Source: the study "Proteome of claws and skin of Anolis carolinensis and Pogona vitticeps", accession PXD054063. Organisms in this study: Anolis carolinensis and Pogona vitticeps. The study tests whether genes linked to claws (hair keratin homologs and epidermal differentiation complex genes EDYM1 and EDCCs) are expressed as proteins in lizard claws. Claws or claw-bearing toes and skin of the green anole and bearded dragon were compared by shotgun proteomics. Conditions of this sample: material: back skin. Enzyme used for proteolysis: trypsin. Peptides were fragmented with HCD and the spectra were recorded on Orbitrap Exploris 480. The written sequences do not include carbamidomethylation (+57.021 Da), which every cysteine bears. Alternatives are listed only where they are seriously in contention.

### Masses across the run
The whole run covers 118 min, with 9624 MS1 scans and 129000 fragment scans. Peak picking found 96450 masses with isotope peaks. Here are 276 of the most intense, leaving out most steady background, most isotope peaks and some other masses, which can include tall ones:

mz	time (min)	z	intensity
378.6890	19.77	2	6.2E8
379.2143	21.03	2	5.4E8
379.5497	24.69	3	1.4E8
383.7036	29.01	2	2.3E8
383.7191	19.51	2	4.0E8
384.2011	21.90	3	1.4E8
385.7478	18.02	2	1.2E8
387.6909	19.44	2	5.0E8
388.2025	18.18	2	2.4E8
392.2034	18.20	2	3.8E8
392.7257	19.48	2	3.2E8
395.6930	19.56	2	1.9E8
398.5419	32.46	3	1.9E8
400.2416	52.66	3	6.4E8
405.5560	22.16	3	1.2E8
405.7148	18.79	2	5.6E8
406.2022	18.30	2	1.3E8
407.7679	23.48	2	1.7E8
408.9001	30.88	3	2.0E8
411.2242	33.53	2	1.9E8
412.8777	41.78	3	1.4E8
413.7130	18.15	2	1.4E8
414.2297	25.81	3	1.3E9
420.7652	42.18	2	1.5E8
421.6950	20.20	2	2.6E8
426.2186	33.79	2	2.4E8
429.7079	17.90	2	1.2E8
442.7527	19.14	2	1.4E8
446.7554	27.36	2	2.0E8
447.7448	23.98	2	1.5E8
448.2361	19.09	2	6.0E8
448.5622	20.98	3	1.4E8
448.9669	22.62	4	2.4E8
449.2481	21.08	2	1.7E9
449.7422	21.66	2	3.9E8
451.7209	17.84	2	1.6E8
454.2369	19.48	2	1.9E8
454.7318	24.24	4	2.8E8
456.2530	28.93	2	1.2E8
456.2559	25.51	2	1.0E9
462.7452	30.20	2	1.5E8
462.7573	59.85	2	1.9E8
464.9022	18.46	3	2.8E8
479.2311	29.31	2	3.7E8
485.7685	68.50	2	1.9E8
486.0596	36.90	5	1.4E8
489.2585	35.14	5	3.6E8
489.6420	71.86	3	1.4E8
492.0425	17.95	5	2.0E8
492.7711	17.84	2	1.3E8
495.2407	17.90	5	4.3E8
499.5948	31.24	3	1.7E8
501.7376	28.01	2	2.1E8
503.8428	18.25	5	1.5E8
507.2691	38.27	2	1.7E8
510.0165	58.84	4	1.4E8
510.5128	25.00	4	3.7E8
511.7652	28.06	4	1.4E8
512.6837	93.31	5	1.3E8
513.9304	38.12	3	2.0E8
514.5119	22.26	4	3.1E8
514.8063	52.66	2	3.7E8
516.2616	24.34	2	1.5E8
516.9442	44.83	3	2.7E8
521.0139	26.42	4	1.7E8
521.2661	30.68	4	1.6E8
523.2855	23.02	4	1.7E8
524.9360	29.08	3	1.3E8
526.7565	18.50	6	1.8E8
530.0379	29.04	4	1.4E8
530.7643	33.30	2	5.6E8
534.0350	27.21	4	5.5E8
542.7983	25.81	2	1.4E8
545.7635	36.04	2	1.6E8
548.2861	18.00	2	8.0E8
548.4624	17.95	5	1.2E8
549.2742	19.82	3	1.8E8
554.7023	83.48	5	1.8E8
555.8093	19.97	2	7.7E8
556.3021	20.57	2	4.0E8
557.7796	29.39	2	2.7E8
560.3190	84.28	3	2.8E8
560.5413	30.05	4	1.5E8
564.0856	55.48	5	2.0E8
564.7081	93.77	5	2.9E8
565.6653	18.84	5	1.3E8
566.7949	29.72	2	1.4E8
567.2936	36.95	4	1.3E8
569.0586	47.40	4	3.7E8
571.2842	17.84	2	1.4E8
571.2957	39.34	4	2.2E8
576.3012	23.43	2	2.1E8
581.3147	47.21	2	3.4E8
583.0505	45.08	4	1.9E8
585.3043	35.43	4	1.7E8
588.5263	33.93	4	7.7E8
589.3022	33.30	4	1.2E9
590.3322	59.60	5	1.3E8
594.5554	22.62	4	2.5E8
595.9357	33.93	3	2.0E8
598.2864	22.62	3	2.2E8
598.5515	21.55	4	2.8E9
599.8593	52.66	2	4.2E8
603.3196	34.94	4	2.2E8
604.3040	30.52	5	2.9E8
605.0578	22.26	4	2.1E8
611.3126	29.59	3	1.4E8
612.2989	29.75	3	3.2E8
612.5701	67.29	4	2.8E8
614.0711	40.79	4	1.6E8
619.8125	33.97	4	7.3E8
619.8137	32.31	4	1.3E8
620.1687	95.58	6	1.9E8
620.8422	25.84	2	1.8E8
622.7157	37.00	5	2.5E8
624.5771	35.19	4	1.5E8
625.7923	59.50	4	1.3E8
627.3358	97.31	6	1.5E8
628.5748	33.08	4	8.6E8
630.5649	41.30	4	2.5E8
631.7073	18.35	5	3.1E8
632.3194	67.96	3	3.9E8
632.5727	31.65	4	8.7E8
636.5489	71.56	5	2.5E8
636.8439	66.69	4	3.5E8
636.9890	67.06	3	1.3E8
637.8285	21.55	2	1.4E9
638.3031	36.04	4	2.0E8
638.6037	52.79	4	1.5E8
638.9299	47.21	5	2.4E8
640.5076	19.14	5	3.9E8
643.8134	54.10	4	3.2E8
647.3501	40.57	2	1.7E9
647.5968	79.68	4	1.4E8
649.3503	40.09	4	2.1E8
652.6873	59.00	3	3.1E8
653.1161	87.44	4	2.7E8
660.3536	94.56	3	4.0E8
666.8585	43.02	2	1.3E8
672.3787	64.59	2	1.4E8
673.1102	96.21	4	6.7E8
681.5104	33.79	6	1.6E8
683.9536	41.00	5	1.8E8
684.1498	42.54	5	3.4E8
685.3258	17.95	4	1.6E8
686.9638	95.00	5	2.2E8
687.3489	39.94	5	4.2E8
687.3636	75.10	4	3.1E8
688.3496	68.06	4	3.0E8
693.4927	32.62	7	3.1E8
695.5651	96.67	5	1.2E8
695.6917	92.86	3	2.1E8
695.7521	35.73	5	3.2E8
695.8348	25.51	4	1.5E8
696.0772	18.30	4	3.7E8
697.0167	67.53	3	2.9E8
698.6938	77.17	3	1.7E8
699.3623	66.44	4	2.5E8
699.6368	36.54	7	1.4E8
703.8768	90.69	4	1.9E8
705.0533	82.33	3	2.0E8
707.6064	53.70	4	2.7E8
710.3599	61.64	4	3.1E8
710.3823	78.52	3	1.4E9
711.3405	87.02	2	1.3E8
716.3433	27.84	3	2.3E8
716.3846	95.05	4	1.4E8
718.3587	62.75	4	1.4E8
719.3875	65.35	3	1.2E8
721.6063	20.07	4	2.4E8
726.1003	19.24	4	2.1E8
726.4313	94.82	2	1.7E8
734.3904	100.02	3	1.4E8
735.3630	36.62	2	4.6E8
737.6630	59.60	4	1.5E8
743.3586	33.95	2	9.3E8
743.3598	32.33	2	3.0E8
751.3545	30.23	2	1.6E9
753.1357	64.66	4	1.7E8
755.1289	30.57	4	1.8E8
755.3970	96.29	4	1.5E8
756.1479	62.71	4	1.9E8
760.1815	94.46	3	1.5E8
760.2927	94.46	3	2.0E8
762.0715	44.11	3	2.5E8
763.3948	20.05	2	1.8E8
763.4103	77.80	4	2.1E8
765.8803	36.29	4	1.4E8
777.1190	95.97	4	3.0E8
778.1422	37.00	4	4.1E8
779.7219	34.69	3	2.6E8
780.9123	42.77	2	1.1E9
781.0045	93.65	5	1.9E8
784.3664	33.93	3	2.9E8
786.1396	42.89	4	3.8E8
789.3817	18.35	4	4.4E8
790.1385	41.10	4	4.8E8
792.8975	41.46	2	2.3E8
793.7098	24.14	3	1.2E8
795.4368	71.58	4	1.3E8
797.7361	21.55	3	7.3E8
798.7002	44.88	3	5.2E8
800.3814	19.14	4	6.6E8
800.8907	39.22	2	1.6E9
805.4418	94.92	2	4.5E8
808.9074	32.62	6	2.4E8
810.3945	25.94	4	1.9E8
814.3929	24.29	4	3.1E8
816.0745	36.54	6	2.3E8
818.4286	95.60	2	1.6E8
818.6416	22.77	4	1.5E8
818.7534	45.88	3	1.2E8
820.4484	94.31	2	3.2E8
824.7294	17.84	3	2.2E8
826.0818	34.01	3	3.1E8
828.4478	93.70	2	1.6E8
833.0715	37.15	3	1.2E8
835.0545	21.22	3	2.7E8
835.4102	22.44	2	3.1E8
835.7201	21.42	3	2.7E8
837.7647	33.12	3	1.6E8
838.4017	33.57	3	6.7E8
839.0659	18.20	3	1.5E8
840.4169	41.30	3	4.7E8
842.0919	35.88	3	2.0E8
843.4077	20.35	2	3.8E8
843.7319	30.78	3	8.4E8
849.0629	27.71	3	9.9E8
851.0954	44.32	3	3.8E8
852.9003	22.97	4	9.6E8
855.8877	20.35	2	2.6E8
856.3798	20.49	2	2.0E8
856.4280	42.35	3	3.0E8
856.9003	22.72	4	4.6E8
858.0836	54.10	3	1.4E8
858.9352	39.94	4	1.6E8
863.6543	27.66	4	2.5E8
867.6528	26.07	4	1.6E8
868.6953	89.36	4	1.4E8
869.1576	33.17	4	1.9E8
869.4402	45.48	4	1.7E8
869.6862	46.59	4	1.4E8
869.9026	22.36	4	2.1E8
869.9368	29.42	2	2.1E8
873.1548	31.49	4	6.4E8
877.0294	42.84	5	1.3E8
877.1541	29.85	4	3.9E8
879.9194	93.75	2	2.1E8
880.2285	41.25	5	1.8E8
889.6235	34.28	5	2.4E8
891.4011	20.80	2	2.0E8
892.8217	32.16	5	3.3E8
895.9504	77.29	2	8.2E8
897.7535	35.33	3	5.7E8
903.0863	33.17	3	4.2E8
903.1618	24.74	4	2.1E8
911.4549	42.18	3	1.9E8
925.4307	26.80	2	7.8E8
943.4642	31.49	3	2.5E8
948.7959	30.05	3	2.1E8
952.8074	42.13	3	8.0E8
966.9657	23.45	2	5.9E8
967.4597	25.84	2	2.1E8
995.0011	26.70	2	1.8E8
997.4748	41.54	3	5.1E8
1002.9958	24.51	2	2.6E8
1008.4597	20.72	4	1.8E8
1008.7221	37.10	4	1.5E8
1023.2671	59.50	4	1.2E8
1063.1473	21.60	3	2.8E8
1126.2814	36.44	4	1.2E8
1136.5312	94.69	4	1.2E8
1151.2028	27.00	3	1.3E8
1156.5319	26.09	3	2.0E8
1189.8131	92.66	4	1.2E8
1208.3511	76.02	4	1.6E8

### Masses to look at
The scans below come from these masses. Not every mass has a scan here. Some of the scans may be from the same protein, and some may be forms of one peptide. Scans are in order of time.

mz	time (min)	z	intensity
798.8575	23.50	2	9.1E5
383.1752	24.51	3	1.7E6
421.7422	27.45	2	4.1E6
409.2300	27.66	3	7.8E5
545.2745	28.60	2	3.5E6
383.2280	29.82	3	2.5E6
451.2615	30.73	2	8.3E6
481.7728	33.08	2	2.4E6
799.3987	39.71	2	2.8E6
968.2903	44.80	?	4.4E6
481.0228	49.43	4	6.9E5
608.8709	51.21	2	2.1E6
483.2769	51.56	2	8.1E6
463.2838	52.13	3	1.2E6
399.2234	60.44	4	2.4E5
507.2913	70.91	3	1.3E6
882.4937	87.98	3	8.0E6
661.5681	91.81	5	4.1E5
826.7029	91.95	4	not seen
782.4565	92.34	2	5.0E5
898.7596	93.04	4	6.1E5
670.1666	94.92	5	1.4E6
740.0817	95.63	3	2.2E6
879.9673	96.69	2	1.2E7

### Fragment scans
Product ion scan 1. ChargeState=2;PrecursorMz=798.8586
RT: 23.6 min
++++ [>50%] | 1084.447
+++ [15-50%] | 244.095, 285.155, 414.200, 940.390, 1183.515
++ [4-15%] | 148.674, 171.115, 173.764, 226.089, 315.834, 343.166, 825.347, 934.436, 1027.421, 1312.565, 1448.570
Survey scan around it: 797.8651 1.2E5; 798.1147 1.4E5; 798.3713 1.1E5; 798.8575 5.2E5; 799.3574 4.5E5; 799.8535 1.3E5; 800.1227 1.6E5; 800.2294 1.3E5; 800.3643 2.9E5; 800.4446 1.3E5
Annotated peaks: y7 at 825.347, y8 at 940.390, y9 at 1027.421, y10 at 1084.447, y11 at 1183.515, y12 at 1312.565, b2 at 171.115, b3 at 285.155, b4 at 414.200, internal NE at 244.095
Interpretation: VANEVGSDTCSCAVK
Probability: 99%

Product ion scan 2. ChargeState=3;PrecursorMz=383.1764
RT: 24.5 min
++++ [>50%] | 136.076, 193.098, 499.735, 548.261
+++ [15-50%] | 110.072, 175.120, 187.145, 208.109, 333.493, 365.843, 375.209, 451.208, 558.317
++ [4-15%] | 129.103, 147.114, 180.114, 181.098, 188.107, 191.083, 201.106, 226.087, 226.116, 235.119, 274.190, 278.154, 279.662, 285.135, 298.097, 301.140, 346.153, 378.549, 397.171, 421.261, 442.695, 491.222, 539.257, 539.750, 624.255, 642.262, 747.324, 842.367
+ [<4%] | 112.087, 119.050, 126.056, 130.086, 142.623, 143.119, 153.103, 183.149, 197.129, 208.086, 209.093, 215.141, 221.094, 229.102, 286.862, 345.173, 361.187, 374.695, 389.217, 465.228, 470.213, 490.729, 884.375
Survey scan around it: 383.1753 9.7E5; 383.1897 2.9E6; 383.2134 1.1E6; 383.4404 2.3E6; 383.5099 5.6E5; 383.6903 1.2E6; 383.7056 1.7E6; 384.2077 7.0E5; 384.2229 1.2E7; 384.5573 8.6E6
Annotated peaks: y1 at 147.114, y2 at 278.154, y3 at 375.209, y3++ at 188.107, b2 at 298.097, b3 at 397.171, b6 at 642.262, y1-H2O at 129.103, y1-NH3 at 130.086, b6-H2O at 624.255, immonium H at 110.072
Interpretation: CHVTGSMPMK
Probability: 55%

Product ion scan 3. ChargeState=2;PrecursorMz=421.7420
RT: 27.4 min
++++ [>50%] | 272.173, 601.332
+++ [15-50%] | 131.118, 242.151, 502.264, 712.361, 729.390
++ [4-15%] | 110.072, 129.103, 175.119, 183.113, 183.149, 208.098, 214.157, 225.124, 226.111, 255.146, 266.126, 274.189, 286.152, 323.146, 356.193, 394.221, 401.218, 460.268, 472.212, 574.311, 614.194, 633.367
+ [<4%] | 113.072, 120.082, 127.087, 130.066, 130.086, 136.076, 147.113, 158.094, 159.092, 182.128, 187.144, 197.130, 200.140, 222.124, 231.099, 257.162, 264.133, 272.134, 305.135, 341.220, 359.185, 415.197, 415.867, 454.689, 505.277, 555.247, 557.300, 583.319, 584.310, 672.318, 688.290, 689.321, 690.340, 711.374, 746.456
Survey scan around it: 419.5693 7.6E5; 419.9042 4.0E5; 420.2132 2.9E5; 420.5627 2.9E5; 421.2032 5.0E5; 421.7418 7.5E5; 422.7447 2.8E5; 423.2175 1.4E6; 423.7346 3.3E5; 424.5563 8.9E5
Annotated peaks: y1 at 175.119, y2 at 272.173, y3 at 401.218, y4 at 502.264, y5 at 601.332, y6 at 729.390, b2 at 242.151, b3 at 341.220, y1-NH3 at 158.094, y2-NH3 at 255.146, y5-H2O at 583.319, y5-NH3 at 584.310, y6-H2O at 711.374, y6-NH3 at 712.361, y6-H2O++ at 356.193, b2-NH3 at 225.124, a2 at 214.157, internal TE at 231.099
Interpretation: LQVTEPR
Probability: 99%

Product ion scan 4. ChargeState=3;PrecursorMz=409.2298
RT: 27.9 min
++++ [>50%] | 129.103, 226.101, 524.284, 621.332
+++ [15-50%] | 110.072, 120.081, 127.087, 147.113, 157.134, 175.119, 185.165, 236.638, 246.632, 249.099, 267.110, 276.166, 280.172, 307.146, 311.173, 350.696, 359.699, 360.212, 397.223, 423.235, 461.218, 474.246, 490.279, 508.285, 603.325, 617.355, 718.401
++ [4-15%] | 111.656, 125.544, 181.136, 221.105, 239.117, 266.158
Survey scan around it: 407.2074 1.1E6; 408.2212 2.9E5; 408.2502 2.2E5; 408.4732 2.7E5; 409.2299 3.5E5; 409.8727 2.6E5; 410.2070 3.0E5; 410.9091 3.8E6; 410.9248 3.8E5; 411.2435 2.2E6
Annotated peaks: y1 at 175.119, y2 at 276.166, y3 at 423.235, y4 at 524.284, y5 at 621.332, y5++ at 311.173, y6 at 718.401, y6++ at 359.699, b2 at 267.110, b4 at 508.285, y5-H2O at 603.325, y6-H2O++ at 350.696, b2-H2O at 249.099, b4-H2O at 490.279, a2 at 239.117, immonium H at 110.072, immonium F at 120.081
Interpretation: EHKLPPTFTR
Probability: 99%

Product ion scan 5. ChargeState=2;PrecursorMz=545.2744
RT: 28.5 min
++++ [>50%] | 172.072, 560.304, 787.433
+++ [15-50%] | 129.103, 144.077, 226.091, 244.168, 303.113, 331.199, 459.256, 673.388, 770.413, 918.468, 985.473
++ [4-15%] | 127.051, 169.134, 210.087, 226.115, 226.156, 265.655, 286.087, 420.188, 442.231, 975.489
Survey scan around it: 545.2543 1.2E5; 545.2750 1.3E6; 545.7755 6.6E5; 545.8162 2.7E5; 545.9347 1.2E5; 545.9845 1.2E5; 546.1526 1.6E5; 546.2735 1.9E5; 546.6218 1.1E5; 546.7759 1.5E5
Annotated peaks: y2 at 244.168, y3 at 331.199, y4 at 459.256, y5 at 560.304, y6 at 673.388, y7 at 787.433, y8 at 918.468, y9 at 975.489, b2 at 172.072, b3 at 303.113, y1-H2O at 129.103, y2-H2O at 226.156, y4-NH3 at 442.231, y7-NH3 at 770.413, b3-NH3 at 286.087, a2 at 144.077
Interpretation: NGMNLTQSPK
Probability: 99%

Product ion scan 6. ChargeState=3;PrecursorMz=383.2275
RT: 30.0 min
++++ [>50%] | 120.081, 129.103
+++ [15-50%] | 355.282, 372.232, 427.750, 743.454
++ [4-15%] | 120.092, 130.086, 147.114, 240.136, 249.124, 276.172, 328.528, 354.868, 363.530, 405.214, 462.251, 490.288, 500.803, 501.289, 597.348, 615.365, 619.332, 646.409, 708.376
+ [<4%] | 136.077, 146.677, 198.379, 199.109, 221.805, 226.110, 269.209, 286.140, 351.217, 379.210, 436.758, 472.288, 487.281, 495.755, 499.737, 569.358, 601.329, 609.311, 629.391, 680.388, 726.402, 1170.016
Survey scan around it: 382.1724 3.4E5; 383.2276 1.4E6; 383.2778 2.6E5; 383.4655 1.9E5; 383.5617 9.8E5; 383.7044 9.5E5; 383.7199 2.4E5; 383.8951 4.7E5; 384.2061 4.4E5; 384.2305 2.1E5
Annotated peaks: y1 at 147.114, y5 at 646.409, y6 at 743.454, y6++ at 372.232, y7++ at 436.758, y8++ at 500.803, b2 at 276.172, b3 at 405.214, b8++ at 501.289, y1-H2O at 129.103, y1-NH3 at 130.086, y7-H2O++ at 427.750, internal PPR at 351.217, immonium F at 120.081
Interpretation: FKEPPRFVK
Probability: 99%

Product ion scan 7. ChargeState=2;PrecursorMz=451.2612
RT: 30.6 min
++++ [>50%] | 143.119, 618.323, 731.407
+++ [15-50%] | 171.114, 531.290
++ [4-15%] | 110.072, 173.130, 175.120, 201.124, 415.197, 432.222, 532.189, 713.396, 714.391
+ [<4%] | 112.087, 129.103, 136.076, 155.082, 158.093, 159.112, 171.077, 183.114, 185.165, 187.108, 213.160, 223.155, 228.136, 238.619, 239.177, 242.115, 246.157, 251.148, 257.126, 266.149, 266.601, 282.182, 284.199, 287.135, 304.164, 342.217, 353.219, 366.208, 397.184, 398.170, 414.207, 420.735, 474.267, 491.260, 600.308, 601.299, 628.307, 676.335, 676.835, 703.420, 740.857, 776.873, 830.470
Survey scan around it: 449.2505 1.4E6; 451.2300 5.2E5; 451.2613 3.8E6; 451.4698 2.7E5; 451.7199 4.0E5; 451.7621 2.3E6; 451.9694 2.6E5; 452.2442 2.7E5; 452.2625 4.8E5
Annotated peaks: y1 at 175.120, y2 at 304.164, y3 at 432.222, y4 at 531.290, y4++ at 266.149, y5 at 618.323, y6 at 731.407, y6++ at 366.208, y7 at 830.470, b2 at 171.114, b3 at 284.199, y1-NH3 at 158.093, y2-NH3 at 287.135, y3-H2O at 414.207, y3-NH3 at 415.197, y5-H2O at 600.308, y5-NH3 at 601.299, y6-H2O at 713.396, b4-H2O at 353.219, a2 at 143.119, internal SV-CO at 159.112, internal LS-CO at 173.130, internal LS-H2O at 183.114, internal VL-CO at 185.165, internal SV at 187.108, internal LS at 201.124, internal VL at 213.160, internal VQ at 228.136, immonium R-NH3 at 112.087
Interpretation: AVLSVQER
Probability: 99%

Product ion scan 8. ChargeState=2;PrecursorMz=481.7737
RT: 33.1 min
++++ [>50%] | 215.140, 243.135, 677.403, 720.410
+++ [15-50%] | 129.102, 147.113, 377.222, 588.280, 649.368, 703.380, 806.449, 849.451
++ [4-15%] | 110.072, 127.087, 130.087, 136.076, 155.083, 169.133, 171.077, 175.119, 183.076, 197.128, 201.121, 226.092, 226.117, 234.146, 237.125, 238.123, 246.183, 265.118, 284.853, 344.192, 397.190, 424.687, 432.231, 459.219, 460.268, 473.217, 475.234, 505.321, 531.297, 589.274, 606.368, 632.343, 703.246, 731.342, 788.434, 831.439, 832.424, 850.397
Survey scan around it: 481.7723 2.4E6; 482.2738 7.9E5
Annotated peaks: y1 at 147.113, y2 at 246.183, y3 at 377.222, y5 at 649.368, y6 at 720.410, y7 at 849.451, b2 at 243.135, y1-H2O at 129.102, y1-NH3 at 130.087, y4-NH3 at 531.297, y5-NH3 at 632.343, y6-NH3 at 703.380, y7-H2O at 831.439, y7-NH3 at 832.424, a2 at 215.140, internal ATK[Carbamyl] at 344.192, internal ATK[Carbamyl]M at 475.234
Interpretation: LEATK[Carbamyl]MVK
Probability: 85%

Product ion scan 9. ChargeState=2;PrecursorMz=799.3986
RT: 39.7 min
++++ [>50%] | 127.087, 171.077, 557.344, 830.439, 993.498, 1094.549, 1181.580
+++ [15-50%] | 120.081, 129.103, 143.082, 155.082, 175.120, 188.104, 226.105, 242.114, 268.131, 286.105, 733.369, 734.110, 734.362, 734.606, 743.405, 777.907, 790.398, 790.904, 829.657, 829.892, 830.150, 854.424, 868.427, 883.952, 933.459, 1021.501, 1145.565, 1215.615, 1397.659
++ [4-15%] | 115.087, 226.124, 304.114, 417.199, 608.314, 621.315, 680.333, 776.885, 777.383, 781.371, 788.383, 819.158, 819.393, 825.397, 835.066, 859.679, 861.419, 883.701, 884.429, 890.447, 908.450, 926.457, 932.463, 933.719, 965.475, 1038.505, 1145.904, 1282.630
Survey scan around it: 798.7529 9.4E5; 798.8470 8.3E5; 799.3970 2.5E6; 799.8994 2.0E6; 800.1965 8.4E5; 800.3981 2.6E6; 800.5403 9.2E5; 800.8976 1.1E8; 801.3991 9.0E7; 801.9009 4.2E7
Annotated peaks: y1 at 175.120, y5 at 557.344, y7 at 743.405, y8 at 830.439, y9 at 993.498, y10 at 1094.549, y11 at 1181.580, y12 at 1282.630, y13 at 1397.659, b4 at 417.199, internal SDT-H2O at 286.105, internal SDT at 304.114
Interpretation: LSDTSTYSGEPTALR
Probability: 90%

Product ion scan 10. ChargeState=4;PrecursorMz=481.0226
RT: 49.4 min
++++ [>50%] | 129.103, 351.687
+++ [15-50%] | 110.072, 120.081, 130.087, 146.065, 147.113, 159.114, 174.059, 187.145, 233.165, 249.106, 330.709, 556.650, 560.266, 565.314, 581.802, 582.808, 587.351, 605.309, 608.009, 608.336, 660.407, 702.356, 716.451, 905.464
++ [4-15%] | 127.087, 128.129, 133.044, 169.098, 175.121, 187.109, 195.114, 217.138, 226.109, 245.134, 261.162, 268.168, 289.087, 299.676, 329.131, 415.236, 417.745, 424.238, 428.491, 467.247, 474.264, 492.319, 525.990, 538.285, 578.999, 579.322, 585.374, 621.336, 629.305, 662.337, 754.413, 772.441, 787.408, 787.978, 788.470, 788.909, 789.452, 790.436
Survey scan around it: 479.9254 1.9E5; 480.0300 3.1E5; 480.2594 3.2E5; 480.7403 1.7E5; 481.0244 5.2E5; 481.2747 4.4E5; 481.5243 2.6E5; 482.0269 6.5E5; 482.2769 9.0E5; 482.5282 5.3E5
Annotated peaks: y1 at 147.113, y4 at 492.319, y6 at 660.407, y6++ at 330.709, y7 at 789.452, y14++ at 787.978, y15+++ at 578.999, y16+++ at 608.009, b2 at 187.109, b8 at 905.464, y1-H2O at 129.103, y1-NH3 at 130.087, y7-NH3 at 772.441, b2-H2O at 169.098, b3-H2O at 329.131, a2 at 159.114, internal PAV at 268.168, internal PAVF at 415.236, immonium F at 120.081, immonium C(cam) at 133.044
Interpretation: VSCTTRLSVKEPAVFVK
Probability: 98%

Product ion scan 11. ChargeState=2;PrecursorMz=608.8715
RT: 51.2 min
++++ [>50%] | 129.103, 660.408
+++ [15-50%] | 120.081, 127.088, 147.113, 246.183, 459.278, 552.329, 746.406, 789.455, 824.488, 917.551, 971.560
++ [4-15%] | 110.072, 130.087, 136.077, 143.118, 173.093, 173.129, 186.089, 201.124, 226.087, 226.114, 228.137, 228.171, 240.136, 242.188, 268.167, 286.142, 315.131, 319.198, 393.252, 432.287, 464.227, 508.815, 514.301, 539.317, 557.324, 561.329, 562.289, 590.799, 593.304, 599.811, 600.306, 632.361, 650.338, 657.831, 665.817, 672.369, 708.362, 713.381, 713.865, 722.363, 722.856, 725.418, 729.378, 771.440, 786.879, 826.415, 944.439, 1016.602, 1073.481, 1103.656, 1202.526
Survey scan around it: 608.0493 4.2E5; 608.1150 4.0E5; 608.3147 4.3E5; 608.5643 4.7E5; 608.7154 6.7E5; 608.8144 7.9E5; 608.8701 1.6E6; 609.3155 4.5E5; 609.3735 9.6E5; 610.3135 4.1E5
Compared with scan 10, this peptide measures about 704.33 Da lighter. Shared peaks include that scan's y1, y6 and y7. Shifted by that mass: that scan's b8 to 201.124 (b2 here).
Annotated peaks: y1 at 147.113, y2 at 246.183, y3 at 393.252, y6 at 660.408, y7 at 789.455, y8 at 917.551, y8++ at 459.278, y9 at 1016.602, y9++ at 508.815, y10 at 1103.656, y10++ at 552.329, b2 at 201.124, b5 at 557.324, b7 at 725.418, b8 at 824.488, b9 at 971.560, y1-H2O at 129.103, y1-NH3 at 130.087, y2-H2O at 228.171, y7-H2O at 771.440, b5-H2O at 539.317, a2 at 173.129, internal PAV at 268.167, internal PAVFV at 514.301, immonium F at 120.081
Interpretation: LSVKEPAVFVK
Probability: 99%
Probable co-eluting peptide: IKELTERAEDEEELNAELTAK [z=4] - b2 at 242.188, y3 at 319.198, y4 at 432.287, y5 at 561.329, y6 at 632.361, y7 at 746.406

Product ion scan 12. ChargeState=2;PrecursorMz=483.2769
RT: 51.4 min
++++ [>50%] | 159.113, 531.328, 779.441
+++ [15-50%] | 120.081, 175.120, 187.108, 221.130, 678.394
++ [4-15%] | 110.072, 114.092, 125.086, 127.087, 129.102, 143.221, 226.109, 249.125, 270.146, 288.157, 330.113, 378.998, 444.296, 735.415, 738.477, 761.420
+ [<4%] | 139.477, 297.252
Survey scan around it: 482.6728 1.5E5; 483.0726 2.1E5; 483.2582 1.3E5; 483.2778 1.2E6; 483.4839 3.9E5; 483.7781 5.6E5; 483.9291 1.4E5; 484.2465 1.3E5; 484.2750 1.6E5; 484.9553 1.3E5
Annotated peaks: y1 at 175.120, y4 at 444.296, y5 at 531.328, y6 at 678.394, y7 at 779.441, b2 at 187.108, b3 at 288.157, b3-H2O at 270.146, a2 at 159.113, internal TF-CO at 221.130, internal TF at 249.125, immonium F at 120.081
Interpretation: SVTFSAVVR
Probability: 99%

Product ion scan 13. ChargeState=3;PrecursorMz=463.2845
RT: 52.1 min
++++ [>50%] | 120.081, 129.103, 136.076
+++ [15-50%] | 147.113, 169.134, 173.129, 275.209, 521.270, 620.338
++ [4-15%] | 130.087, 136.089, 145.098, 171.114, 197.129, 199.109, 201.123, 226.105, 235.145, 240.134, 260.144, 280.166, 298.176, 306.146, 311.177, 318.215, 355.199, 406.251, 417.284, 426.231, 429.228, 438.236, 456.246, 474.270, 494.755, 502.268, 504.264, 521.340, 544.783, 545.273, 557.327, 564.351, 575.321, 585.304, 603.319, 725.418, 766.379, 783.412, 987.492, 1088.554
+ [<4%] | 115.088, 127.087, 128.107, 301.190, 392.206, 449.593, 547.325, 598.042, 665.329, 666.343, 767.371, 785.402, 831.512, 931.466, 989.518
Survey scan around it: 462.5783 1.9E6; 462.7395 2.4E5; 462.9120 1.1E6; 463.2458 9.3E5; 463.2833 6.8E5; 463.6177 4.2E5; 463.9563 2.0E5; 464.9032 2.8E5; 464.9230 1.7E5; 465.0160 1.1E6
Relative to scan 11, this peptide measures about 171.10 Da heavier. Shared peaks include that scan's b2, b5, b7 and y1. Moved by the same mass: that scan's y2 to 417.284 (y3 here), y3 to 564.351 (y4 here), y6 to 831.512 (y7 here).
Annotated peaks: y1 at 147.113, y2 at 318.215, y3 at 417.284, y4 at 564.351, y7 at 831.512, b2 at 201.123, b5 at 557.327, b7 at 725.418, y1-H2O at 129.103, y1-NH3 at 130.087, y2-NH3 at 301.190, y4-NH3 at 547.325, a2 at 173.129, internal KEP at 355.199, immonium F at 120.081
Interpretation: LSVKEPAVFVK[Carbamyl]K
Probability: 90%

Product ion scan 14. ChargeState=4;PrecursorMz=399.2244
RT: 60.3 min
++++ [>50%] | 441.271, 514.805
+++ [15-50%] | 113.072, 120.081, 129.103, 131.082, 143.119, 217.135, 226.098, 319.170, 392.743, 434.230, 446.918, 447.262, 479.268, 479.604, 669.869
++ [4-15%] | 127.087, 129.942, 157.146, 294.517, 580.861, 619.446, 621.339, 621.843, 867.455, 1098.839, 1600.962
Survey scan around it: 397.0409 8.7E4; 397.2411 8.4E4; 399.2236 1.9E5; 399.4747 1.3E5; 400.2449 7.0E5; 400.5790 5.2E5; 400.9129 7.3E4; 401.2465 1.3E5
Annotated peaks: y3 at 319.170, y4 at 447.262, y7 at 867.455, y7++ at 434.230, y10++ at 621.339, y11++ at 669.869, y11+++ at 446.918, y12+++ at 479.268, a2 at 131.082, immonium F at 120.081, y12+++ 13C at 479.604, y10++ 13C at 621.843
Interpretation: GTPPFKVSWFKGSR
Probability: 80%

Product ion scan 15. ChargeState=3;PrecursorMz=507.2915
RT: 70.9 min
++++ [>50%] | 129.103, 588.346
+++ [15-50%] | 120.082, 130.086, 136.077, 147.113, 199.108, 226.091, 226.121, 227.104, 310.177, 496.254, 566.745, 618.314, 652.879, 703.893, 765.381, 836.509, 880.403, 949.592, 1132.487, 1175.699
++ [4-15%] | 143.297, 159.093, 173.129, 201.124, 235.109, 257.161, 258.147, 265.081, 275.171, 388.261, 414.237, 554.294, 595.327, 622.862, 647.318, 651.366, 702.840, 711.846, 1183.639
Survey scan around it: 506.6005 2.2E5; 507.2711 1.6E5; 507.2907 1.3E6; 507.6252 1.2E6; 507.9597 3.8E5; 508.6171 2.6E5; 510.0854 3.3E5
Annotated peaks: y1 at 147.113, y2 at 310.177, y3 at 496.254, y4 at 595.327, y6 at 836.509, y7 at 949.592, y9 at 1175.699, y9++ at 588.346, y12++ at 703.893, b2 at 201.124, b3 at 258.147, y1-H2O at 129.103, y1-NH3 at 130.086, y10-H2O++ at 622.862, y11-H2O++ at 651.366, a2 at 173.129, internal PE-CO at 199.108, internal PE at 227.104, immonium Y at 136.077, immonium W at 159.093
Interpretation: ISGSPEIKIVWYK
Probability: 99%

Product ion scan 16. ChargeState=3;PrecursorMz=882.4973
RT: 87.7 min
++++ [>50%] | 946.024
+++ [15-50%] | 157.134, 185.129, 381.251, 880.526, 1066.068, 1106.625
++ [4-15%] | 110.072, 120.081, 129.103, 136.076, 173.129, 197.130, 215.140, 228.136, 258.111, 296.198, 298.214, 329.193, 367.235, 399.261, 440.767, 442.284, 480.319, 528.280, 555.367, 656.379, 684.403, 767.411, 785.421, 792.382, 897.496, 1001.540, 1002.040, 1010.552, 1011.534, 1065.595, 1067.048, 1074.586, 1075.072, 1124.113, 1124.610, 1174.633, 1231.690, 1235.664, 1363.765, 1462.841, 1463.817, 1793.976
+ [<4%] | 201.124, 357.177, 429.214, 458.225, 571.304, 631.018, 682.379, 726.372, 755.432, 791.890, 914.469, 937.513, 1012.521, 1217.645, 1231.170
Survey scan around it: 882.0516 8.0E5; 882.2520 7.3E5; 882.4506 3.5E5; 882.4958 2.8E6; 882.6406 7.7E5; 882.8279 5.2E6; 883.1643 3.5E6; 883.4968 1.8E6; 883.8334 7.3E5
Annotated peaks: y3 at 329.193, y4 at 442.284, y5 at 555.367, y6 at 684.403, y8 at 880.526, y8++ at 440.767, y10 at 1106.625, y11 at 1235.664, y12 at 1363.765, y12++ at 682.379, y13 at 1462.841, y16 at 1793.976, y16++ at 897.496, y17++ at 946.024, y18++ at 1010.552, y19++ at 1074.586, y20++ at 1124.113, y21++ at 1174.633, y22++ at 1231.170, b2 at 185.129, b3 at 298.214, b4 at 399.261, b7 at 755.432, y11-H2O at 1217.645, y17-NH3++ at 937.513, y18-H2O++ at 1001.540, y18-NH3++ at 1002.040, y19-NH3++ at 1066.068, b4-H2O at 381.251, b5-H2O at 480.319, a2 at 157.134, internal TV-CO at 173.129, internal PV at 197.130, internal TV at 201.124, internal LT at 215.140, internal VQ at 228.136, internal QE at 258.111, internal VQE at 357.177, internal PPSF at 429.214, internal TVQE at 458.225, internal PPSFV at 528.280, internal PPSFVK at 656.379, immonium F at 120.081, y20++ 13C at 1124.610
Interpretation: AILTVQEPPSFVKEPEPVEILPGR
Probability: 99%

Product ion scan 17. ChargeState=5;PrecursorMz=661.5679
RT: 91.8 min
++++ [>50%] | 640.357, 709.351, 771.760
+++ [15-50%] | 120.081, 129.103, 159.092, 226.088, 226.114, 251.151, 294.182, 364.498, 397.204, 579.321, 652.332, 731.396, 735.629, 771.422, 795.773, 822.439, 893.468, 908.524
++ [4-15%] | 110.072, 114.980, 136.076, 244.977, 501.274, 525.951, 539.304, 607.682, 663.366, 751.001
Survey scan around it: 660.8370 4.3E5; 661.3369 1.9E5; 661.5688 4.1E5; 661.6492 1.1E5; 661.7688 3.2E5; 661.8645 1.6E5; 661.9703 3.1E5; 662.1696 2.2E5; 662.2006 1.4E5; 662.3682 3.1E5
Annotated peaks: y2 at 294.182, y6 at 652.332, y7 at 709.351, y8 at 822.439, y9 at 893.468, b2 at 251.151, b13+++ at 525.951, b20+++ at 771.422, y1-H2O at 129.103, immonium H at 110.072, immonium F at 120.081, b20+++ 13C at 771.760
Interpretation: LHLTEHLKPPFFDVKPSPLDVALGESAAFK
Probability: 90%

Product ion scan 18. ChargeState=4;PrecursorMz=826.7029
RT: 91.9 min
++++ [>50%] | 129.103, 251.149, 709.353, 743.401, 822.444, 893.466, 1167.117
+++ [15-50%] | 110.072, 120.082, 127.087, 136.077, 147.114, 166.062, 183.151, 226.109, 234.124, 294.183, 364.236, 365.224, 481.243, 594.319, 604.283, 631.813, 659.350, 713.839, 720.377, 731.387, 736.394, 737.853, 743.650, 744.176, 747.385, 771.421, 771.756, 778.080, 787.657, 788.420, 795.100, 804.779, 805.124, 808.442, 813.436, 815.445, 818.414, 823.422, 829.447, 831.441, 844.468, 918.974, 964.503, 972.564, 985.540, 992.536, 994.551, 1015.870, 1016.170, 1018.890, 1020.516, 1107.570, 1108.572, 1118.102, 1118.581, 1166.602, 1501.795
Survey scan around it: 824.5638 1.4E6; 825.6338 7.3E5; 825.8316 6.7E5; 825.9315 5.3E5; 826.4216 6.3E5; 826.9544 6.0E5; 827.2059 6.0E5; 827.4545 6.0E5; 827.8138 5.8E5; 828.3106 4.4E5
The same neutral mass as scan 17, in a different charge state and at about the same time. Shared peaks include that scan's b2, b20+++, y2, y7, y8 and y9.
Annotated peaks: y1 at 147.114, y2 at 294.183, y3 at 365.224, y7 at 709.353, y8 at 822.444, y9 at 893.466, y10 at 992.536, y11 at 1107.570, y13++ at 659.350, y15 at 1501.795, y16++ at 815.445, y21++ at 1118.102, y22++ at 1166.602, y22+++ at 778.080, b2 at 251.149, b3 at 364.236, b5 at 594.319, b6 at 731.387, b7 at 844.468, b8 at 972.564, b13++ at 788.420, b20+++ at 771.421, y1-H2O at 129.103, b14-NH3++ at 829.447, b17-NH3++ at 985.540, internal HLTE at 481.243, immonium H at 110.072, immonium F at 120.082, b20+++ 13C at 771.756
Interpretation: LHLTEHLKPPFFDVKPSPLDVALGESAAFK
Probability: 99%

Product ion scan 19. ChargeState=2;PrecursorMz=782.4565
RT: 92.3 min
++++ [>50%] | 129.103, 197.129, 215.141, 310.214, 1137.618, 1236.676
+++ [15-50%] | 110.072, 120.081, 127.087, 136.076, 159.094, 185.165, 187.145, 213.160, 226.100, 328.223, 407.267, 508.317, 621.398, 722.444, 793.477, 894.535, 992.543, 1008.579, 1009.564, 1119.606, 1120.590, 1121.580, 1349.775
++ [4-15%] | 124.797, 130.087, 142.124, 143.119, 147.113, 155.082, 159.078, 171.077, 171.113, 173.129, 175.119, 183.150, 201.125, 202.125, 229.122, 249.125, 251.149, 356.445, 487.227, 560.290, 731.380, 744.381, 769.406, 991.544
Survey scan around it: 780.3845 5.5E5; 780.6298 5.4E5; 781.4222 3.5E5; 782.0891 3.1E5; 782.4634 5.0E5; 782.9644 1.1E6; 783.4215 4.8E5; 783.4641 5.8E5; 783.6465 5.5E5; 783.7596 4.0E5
Annotated peaks: y1 at 147.113, y3 at 407.267, y4 at 508.317, y5 at 621.398, y6 at 722.444, y7 at 793.477, y8 at 894.535, y9 at 1008.579, y10 at 1137.618, y11 at 1236.676, y12 at 1349.775, b2 at 215.141, b3 at 328.223, y1-H2O at 129.103, y1-NH3 at 130.087, y9-NH3 at 991.544, y10-H2O at 1119.606, y10-NH3 at 1120.590, b2-H2O at 197.129, b3-H2O at 310.214, a2 at 187.145, internal LV-CO at 185.165, internal LV at 213.160, internal TF at 249.125, immonium F at 120.081
Interpretation: ITLVENTATLTFLK
Probability: 99%

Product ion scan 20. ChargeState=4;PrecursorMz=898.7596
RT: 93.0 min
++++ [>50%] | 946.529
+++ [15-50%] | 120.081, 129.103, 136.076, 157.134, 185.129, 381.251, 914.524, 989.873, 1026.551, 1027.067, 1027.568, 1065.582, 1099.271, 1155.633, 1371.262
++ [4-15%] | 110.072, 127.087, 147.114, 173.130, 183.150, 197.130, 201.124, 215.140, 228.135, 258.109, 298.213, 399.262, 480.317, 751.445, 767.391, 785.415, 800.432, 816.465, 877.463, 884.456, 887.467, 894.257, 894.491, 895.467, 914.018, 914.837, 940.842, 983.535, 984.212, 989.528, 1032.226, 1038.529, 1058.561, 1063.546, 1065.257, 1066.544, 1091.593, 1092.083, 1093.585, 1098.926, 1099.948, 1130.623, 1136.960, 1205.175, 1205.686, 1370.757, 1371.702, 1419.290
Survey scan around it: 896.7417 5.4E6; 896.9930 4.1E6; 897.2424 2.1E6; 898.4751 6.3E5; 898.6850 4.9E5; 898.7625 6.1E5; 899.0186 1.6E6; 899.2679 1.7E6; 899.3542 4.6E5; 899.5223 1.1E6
Relative to scan 16, this peptide measures about 946.54 Da heavier. Shared peaks include that scan's b2, b3 and b4. Shifted by that mass, divided by the ion's charge: scan 16's y8++ to 914.018 (y17++ here), y12++ to 1155.633 (y21++ here), y16++ to 1370.757 (y25++ here), y17++ to 1419.290 (y26++ here).
Annotated peaks: y14++ at 751.445, y17++ at 914.018, y19++ at 1027.067, y20++ at 1091.593, y21++ at 1155.633, y22++ at 1205.175, y25++ at 1370.757, y26++ at 1419.290, y26+++ at 946.529, y27+++ at 989.528, y28+++ at 1032.226, y29+++ at 1065.257, y30+++ at 1098.926, b2 at 185.129, b3 at 298.213, b4 at 399.262, b4-H2O at 381.251, b5-H2O at 480.317, b20-H2O++ at 1093.585, a2 at 157.134, precursor-H2O++++ at 894.257, precursor-NH3++++ at 894.491, internal TV-CO at 173.130, internal PV at 197.130, internal TV at 201.124, internal LT at 215.140, internal VQ at 228.135, internal QE at 258.109, immonium F at 120.081, y17++ 13C at 914.524, y19++ 13C at 1027.568, y29+++ 13C at 1065.582, y22++ 13C at 1205.686, y25++ 13C at 1371.262
Interpretation: AILTVQEPPSFVKEPEPVEILPGRSVTFSAVVR
Probability: 90%

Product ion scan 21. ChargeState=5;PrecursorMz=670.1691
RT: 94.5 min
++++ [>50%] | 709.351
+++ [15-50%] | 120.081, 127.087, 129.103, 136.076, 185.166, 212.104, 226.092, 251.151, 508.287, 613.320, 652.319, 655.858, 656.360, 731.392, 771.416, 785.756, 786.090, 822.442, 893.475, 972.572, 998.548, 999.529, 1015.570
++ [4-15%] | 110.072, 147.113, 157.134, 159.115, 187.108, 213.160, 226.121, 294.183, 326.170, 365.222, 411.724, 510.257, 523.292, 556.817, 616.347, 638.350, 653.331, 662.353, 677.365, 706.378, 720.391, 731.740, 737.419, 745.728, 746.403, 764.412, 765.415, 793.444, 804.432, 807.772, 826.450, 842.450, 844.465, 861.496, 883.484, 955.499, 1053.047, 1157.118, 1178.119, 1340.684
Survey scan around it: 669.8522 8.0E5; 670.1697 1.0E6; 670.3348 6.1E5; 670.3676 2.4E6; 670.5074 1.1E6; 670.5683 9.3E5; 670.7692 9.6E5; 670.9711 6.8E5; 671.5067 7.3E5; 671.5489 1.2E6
Against scan 17, this peptide measures about 43.01 Da heavier. The peaks in common include scan 17's b2, y2, y6, y7, y8 and y9. Moved by the same mass, divided by the ion's charge: scan 17's b20+++ to 785.756.
Annotated peaks: y1 at 147.113, y2 at 294.183, y3 at 365.222, y5 at 523.292, y6 at 652.319, y7 at 709.351, y8 at 822.442, y8++ at 411.724, y9 at 893.475, y21+++ at 745.728, b2 at 251.151, b6 at 731.392, b7 at 844.465, b8 at 1015.570, b8++ at 508.287, b9++ at 556.817, b17+++ at 677.365, b20++ at 1178.119, b20+++ at 785.756, b22+++ at 842.450, y1-H2O at 129.103, y8-H2O at 804.432, b7-H2O at 826.450, b8-NH3 at 998.548, internal PLD at 326.170, internal PSPLD at 510.257, immonium H at 110.072, immonium F at 120.081, b20+++ 13C at 786.090
Interpretation: LHLTEHLK[Carbamyl]PPFFDVKPSPLDVALGESAAFK
Probability: 90%

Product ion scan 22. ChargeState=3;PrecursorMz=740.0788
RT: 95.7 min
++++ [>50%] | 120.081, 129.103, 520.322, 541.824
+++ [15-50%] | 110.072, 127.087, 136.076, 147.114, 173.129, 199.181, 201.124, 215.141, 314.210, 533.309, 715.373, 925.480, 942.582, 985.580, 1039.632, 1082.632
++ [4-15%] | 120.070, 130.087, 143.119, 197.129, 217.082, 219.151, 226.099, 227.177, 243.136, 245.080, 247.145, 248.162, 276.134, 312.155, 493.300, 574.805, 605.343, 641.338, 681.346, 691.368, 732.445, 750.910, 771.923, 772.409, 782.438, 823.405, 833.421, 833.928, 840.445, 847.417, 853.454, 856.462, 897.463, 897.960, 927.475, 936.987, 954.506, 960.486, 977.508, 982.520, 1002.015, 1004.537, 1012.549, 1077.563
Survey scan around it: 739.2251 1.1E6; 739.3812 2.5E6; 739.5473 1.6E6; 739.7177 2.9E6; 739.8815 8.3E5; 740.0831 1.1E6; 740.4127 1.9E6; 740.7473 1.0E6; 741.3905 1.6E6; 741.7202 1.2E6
Annotated peaks: y1 at 147.114, y4 at 605.343, y8 at 985.580, y8++ at 493.300, y9 at 1082.632, y9++ at 541.824, b2 at 201.124, b3 at 314.210, y1-H2O at 129.103, y1-NH3 at 130.087, y9-NH3++ at 533.309, a2 at 173.129, immonium F at 120.081
Interpretation: SIILESTFSGTPPLAVTWK[Carbamyl]K
Probability: 30%

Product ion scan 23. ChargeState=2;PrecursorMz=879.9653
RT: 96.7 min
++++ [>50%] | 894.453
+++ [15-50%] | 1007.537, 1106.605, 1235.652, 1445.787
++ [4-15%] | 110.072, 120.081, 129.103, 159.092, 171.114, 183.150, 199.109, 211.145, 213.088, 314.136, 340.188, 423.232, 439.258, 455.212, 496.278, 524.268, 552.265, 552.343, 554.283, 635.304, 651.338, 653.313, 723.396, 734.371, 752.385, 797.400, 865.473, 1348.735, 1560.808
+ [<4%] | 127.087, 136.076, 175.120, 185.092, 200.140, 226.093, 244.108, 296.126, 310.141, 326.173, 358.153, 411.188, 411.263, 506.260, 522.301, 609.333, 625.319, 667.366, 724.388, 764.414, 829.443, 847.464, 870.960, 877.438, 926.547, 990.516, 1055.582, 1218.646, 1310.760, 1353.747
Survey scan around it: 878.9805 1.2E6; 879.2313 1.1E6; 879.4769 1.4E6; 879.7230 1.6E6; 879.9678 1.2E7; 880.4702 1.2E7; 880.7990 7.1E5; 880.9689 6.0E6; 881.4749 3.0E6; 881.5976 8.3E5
Annotated peaks: y1 at 175.120, y3 at 423.232, y4 at 522.301, y5 at 609.333, y7 at 797.400, y8 at 894.453, y9 at 1007.537, y10 at 1106.605, y11 at 1235.652, y12 at 1348.735, y13 at 1445.787, y13++ at 723.396, y14 at 1560.808, y15++ at 829.443, b2 at 199.109, b3 at 314.136, b4 at 411.188, b5 at 524.268, b6 at 653.313, b7 at 752.385, b8 at 865.473, y9-NH3 at 990.516, b3-H2O at 296.126, b5-H2O at 506.260, b6-H2O at 635.304, b7-H2O at 734.371, b8-H2O at 847.464, a2 at 171.114, a5 at 496.278, a6 at 625.319, a7 at 724.388, precursor-H2O++ at 870.960, internal PL-CO at 183.150, internal PD-CO at 185.092, internal PL at 211.145, internal PD at 213.088, internal PDP at 310.141, internal DPL at 326.173, internal PLE at 340.188, internal PLEV at 439.258, internal DPLE at 455.212, internal PDPLE at 552.265, internal PLEVL at 552.343, internal PDPLEV at 651.338, immonium F at 120.081
Interpretation: TPDPLEVLPGMSVTFR
Probability: 99%

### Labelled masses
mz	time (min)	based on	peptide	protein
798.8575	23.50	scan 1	VANEVGSDTCSCAVK	TTN
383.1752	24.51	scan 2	CHVTGSMPMK (uncertain)	TTN, if the peptide is right
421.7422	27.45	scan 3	LQVTEPR	TTN
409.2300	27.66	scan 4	EHKLPPTFTR	TTN
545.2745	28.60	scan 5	NGMNLTQSPK	TTN
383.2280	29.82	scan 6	FKEPPRFVK	TTN
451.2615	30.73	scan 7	AVLSVQER	TTN
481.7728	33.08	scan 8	LEATK[Carbamyl]MVK	TTN
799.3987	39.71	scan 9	LSDTSTYSGEPTALR	TTN
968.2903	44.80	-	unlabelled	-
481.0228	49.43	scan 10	VSCTTRLSVKEPAVFVK	TTN
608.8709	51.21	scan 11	LSVKEPAVFVK	TTN
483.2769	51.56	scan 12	SVTFSAVVR	TTN
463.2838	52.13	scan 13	LSVKEPAVFVK[Carbamyl]K	TTN
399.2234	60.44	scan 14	GTPPFKVSWFKGSR (uncertain)	TTN, if the peptide is right
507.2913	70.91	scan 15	ISGSPEIKIVWYK	TTN
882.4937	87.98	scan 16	AILTVQEPPSFVKEPEPVEILPGR	TTN
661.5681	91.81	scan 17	LHLTEHLKPPFFDVKPSPLDVALGESAAFK	TTN
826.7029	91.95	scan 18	LHLTEHLKPPFFDVKPSPLDVALGESAAFK	TTN
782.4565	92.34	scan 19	ITLVENTATLTFLK	TTN
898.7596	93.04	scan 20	AILTVQEPPSFVKEPEPVEILPGRSVTFSAVVR	TTN
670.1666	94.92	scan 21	LHLTEHLK[Carbamyl]PPFFDVKPSPLDVALGESAAFK	TTN
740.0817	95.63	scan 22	SIILESTFSGTPPLAVTWK[Carbamyl]K (only a guess)	TTN, if the peptide is right
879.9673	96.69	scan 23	TPDPLEVLPGMSVTFR	TTN

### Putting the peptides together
- Scans 1, 3, 4, 5, 6, 7, 8, 9, 10, 11, 12, 13, 15, 16, 17, 18, 19, 20, 21 and 23: 18 peptides of Titin (TTN, A0ABM5EUM0). These scans cover residues 7078-7110, 7167-7184, 7357-7364, 7455-7461, 7563-7570, 7581-7593, 7725-7748, 7750-7764, 8032-8047, 8156-8165, 8304-8313, 8396-8425 and 8453-8466 of its 35318 residues. Scans 2, 14 and 22 may belong here too.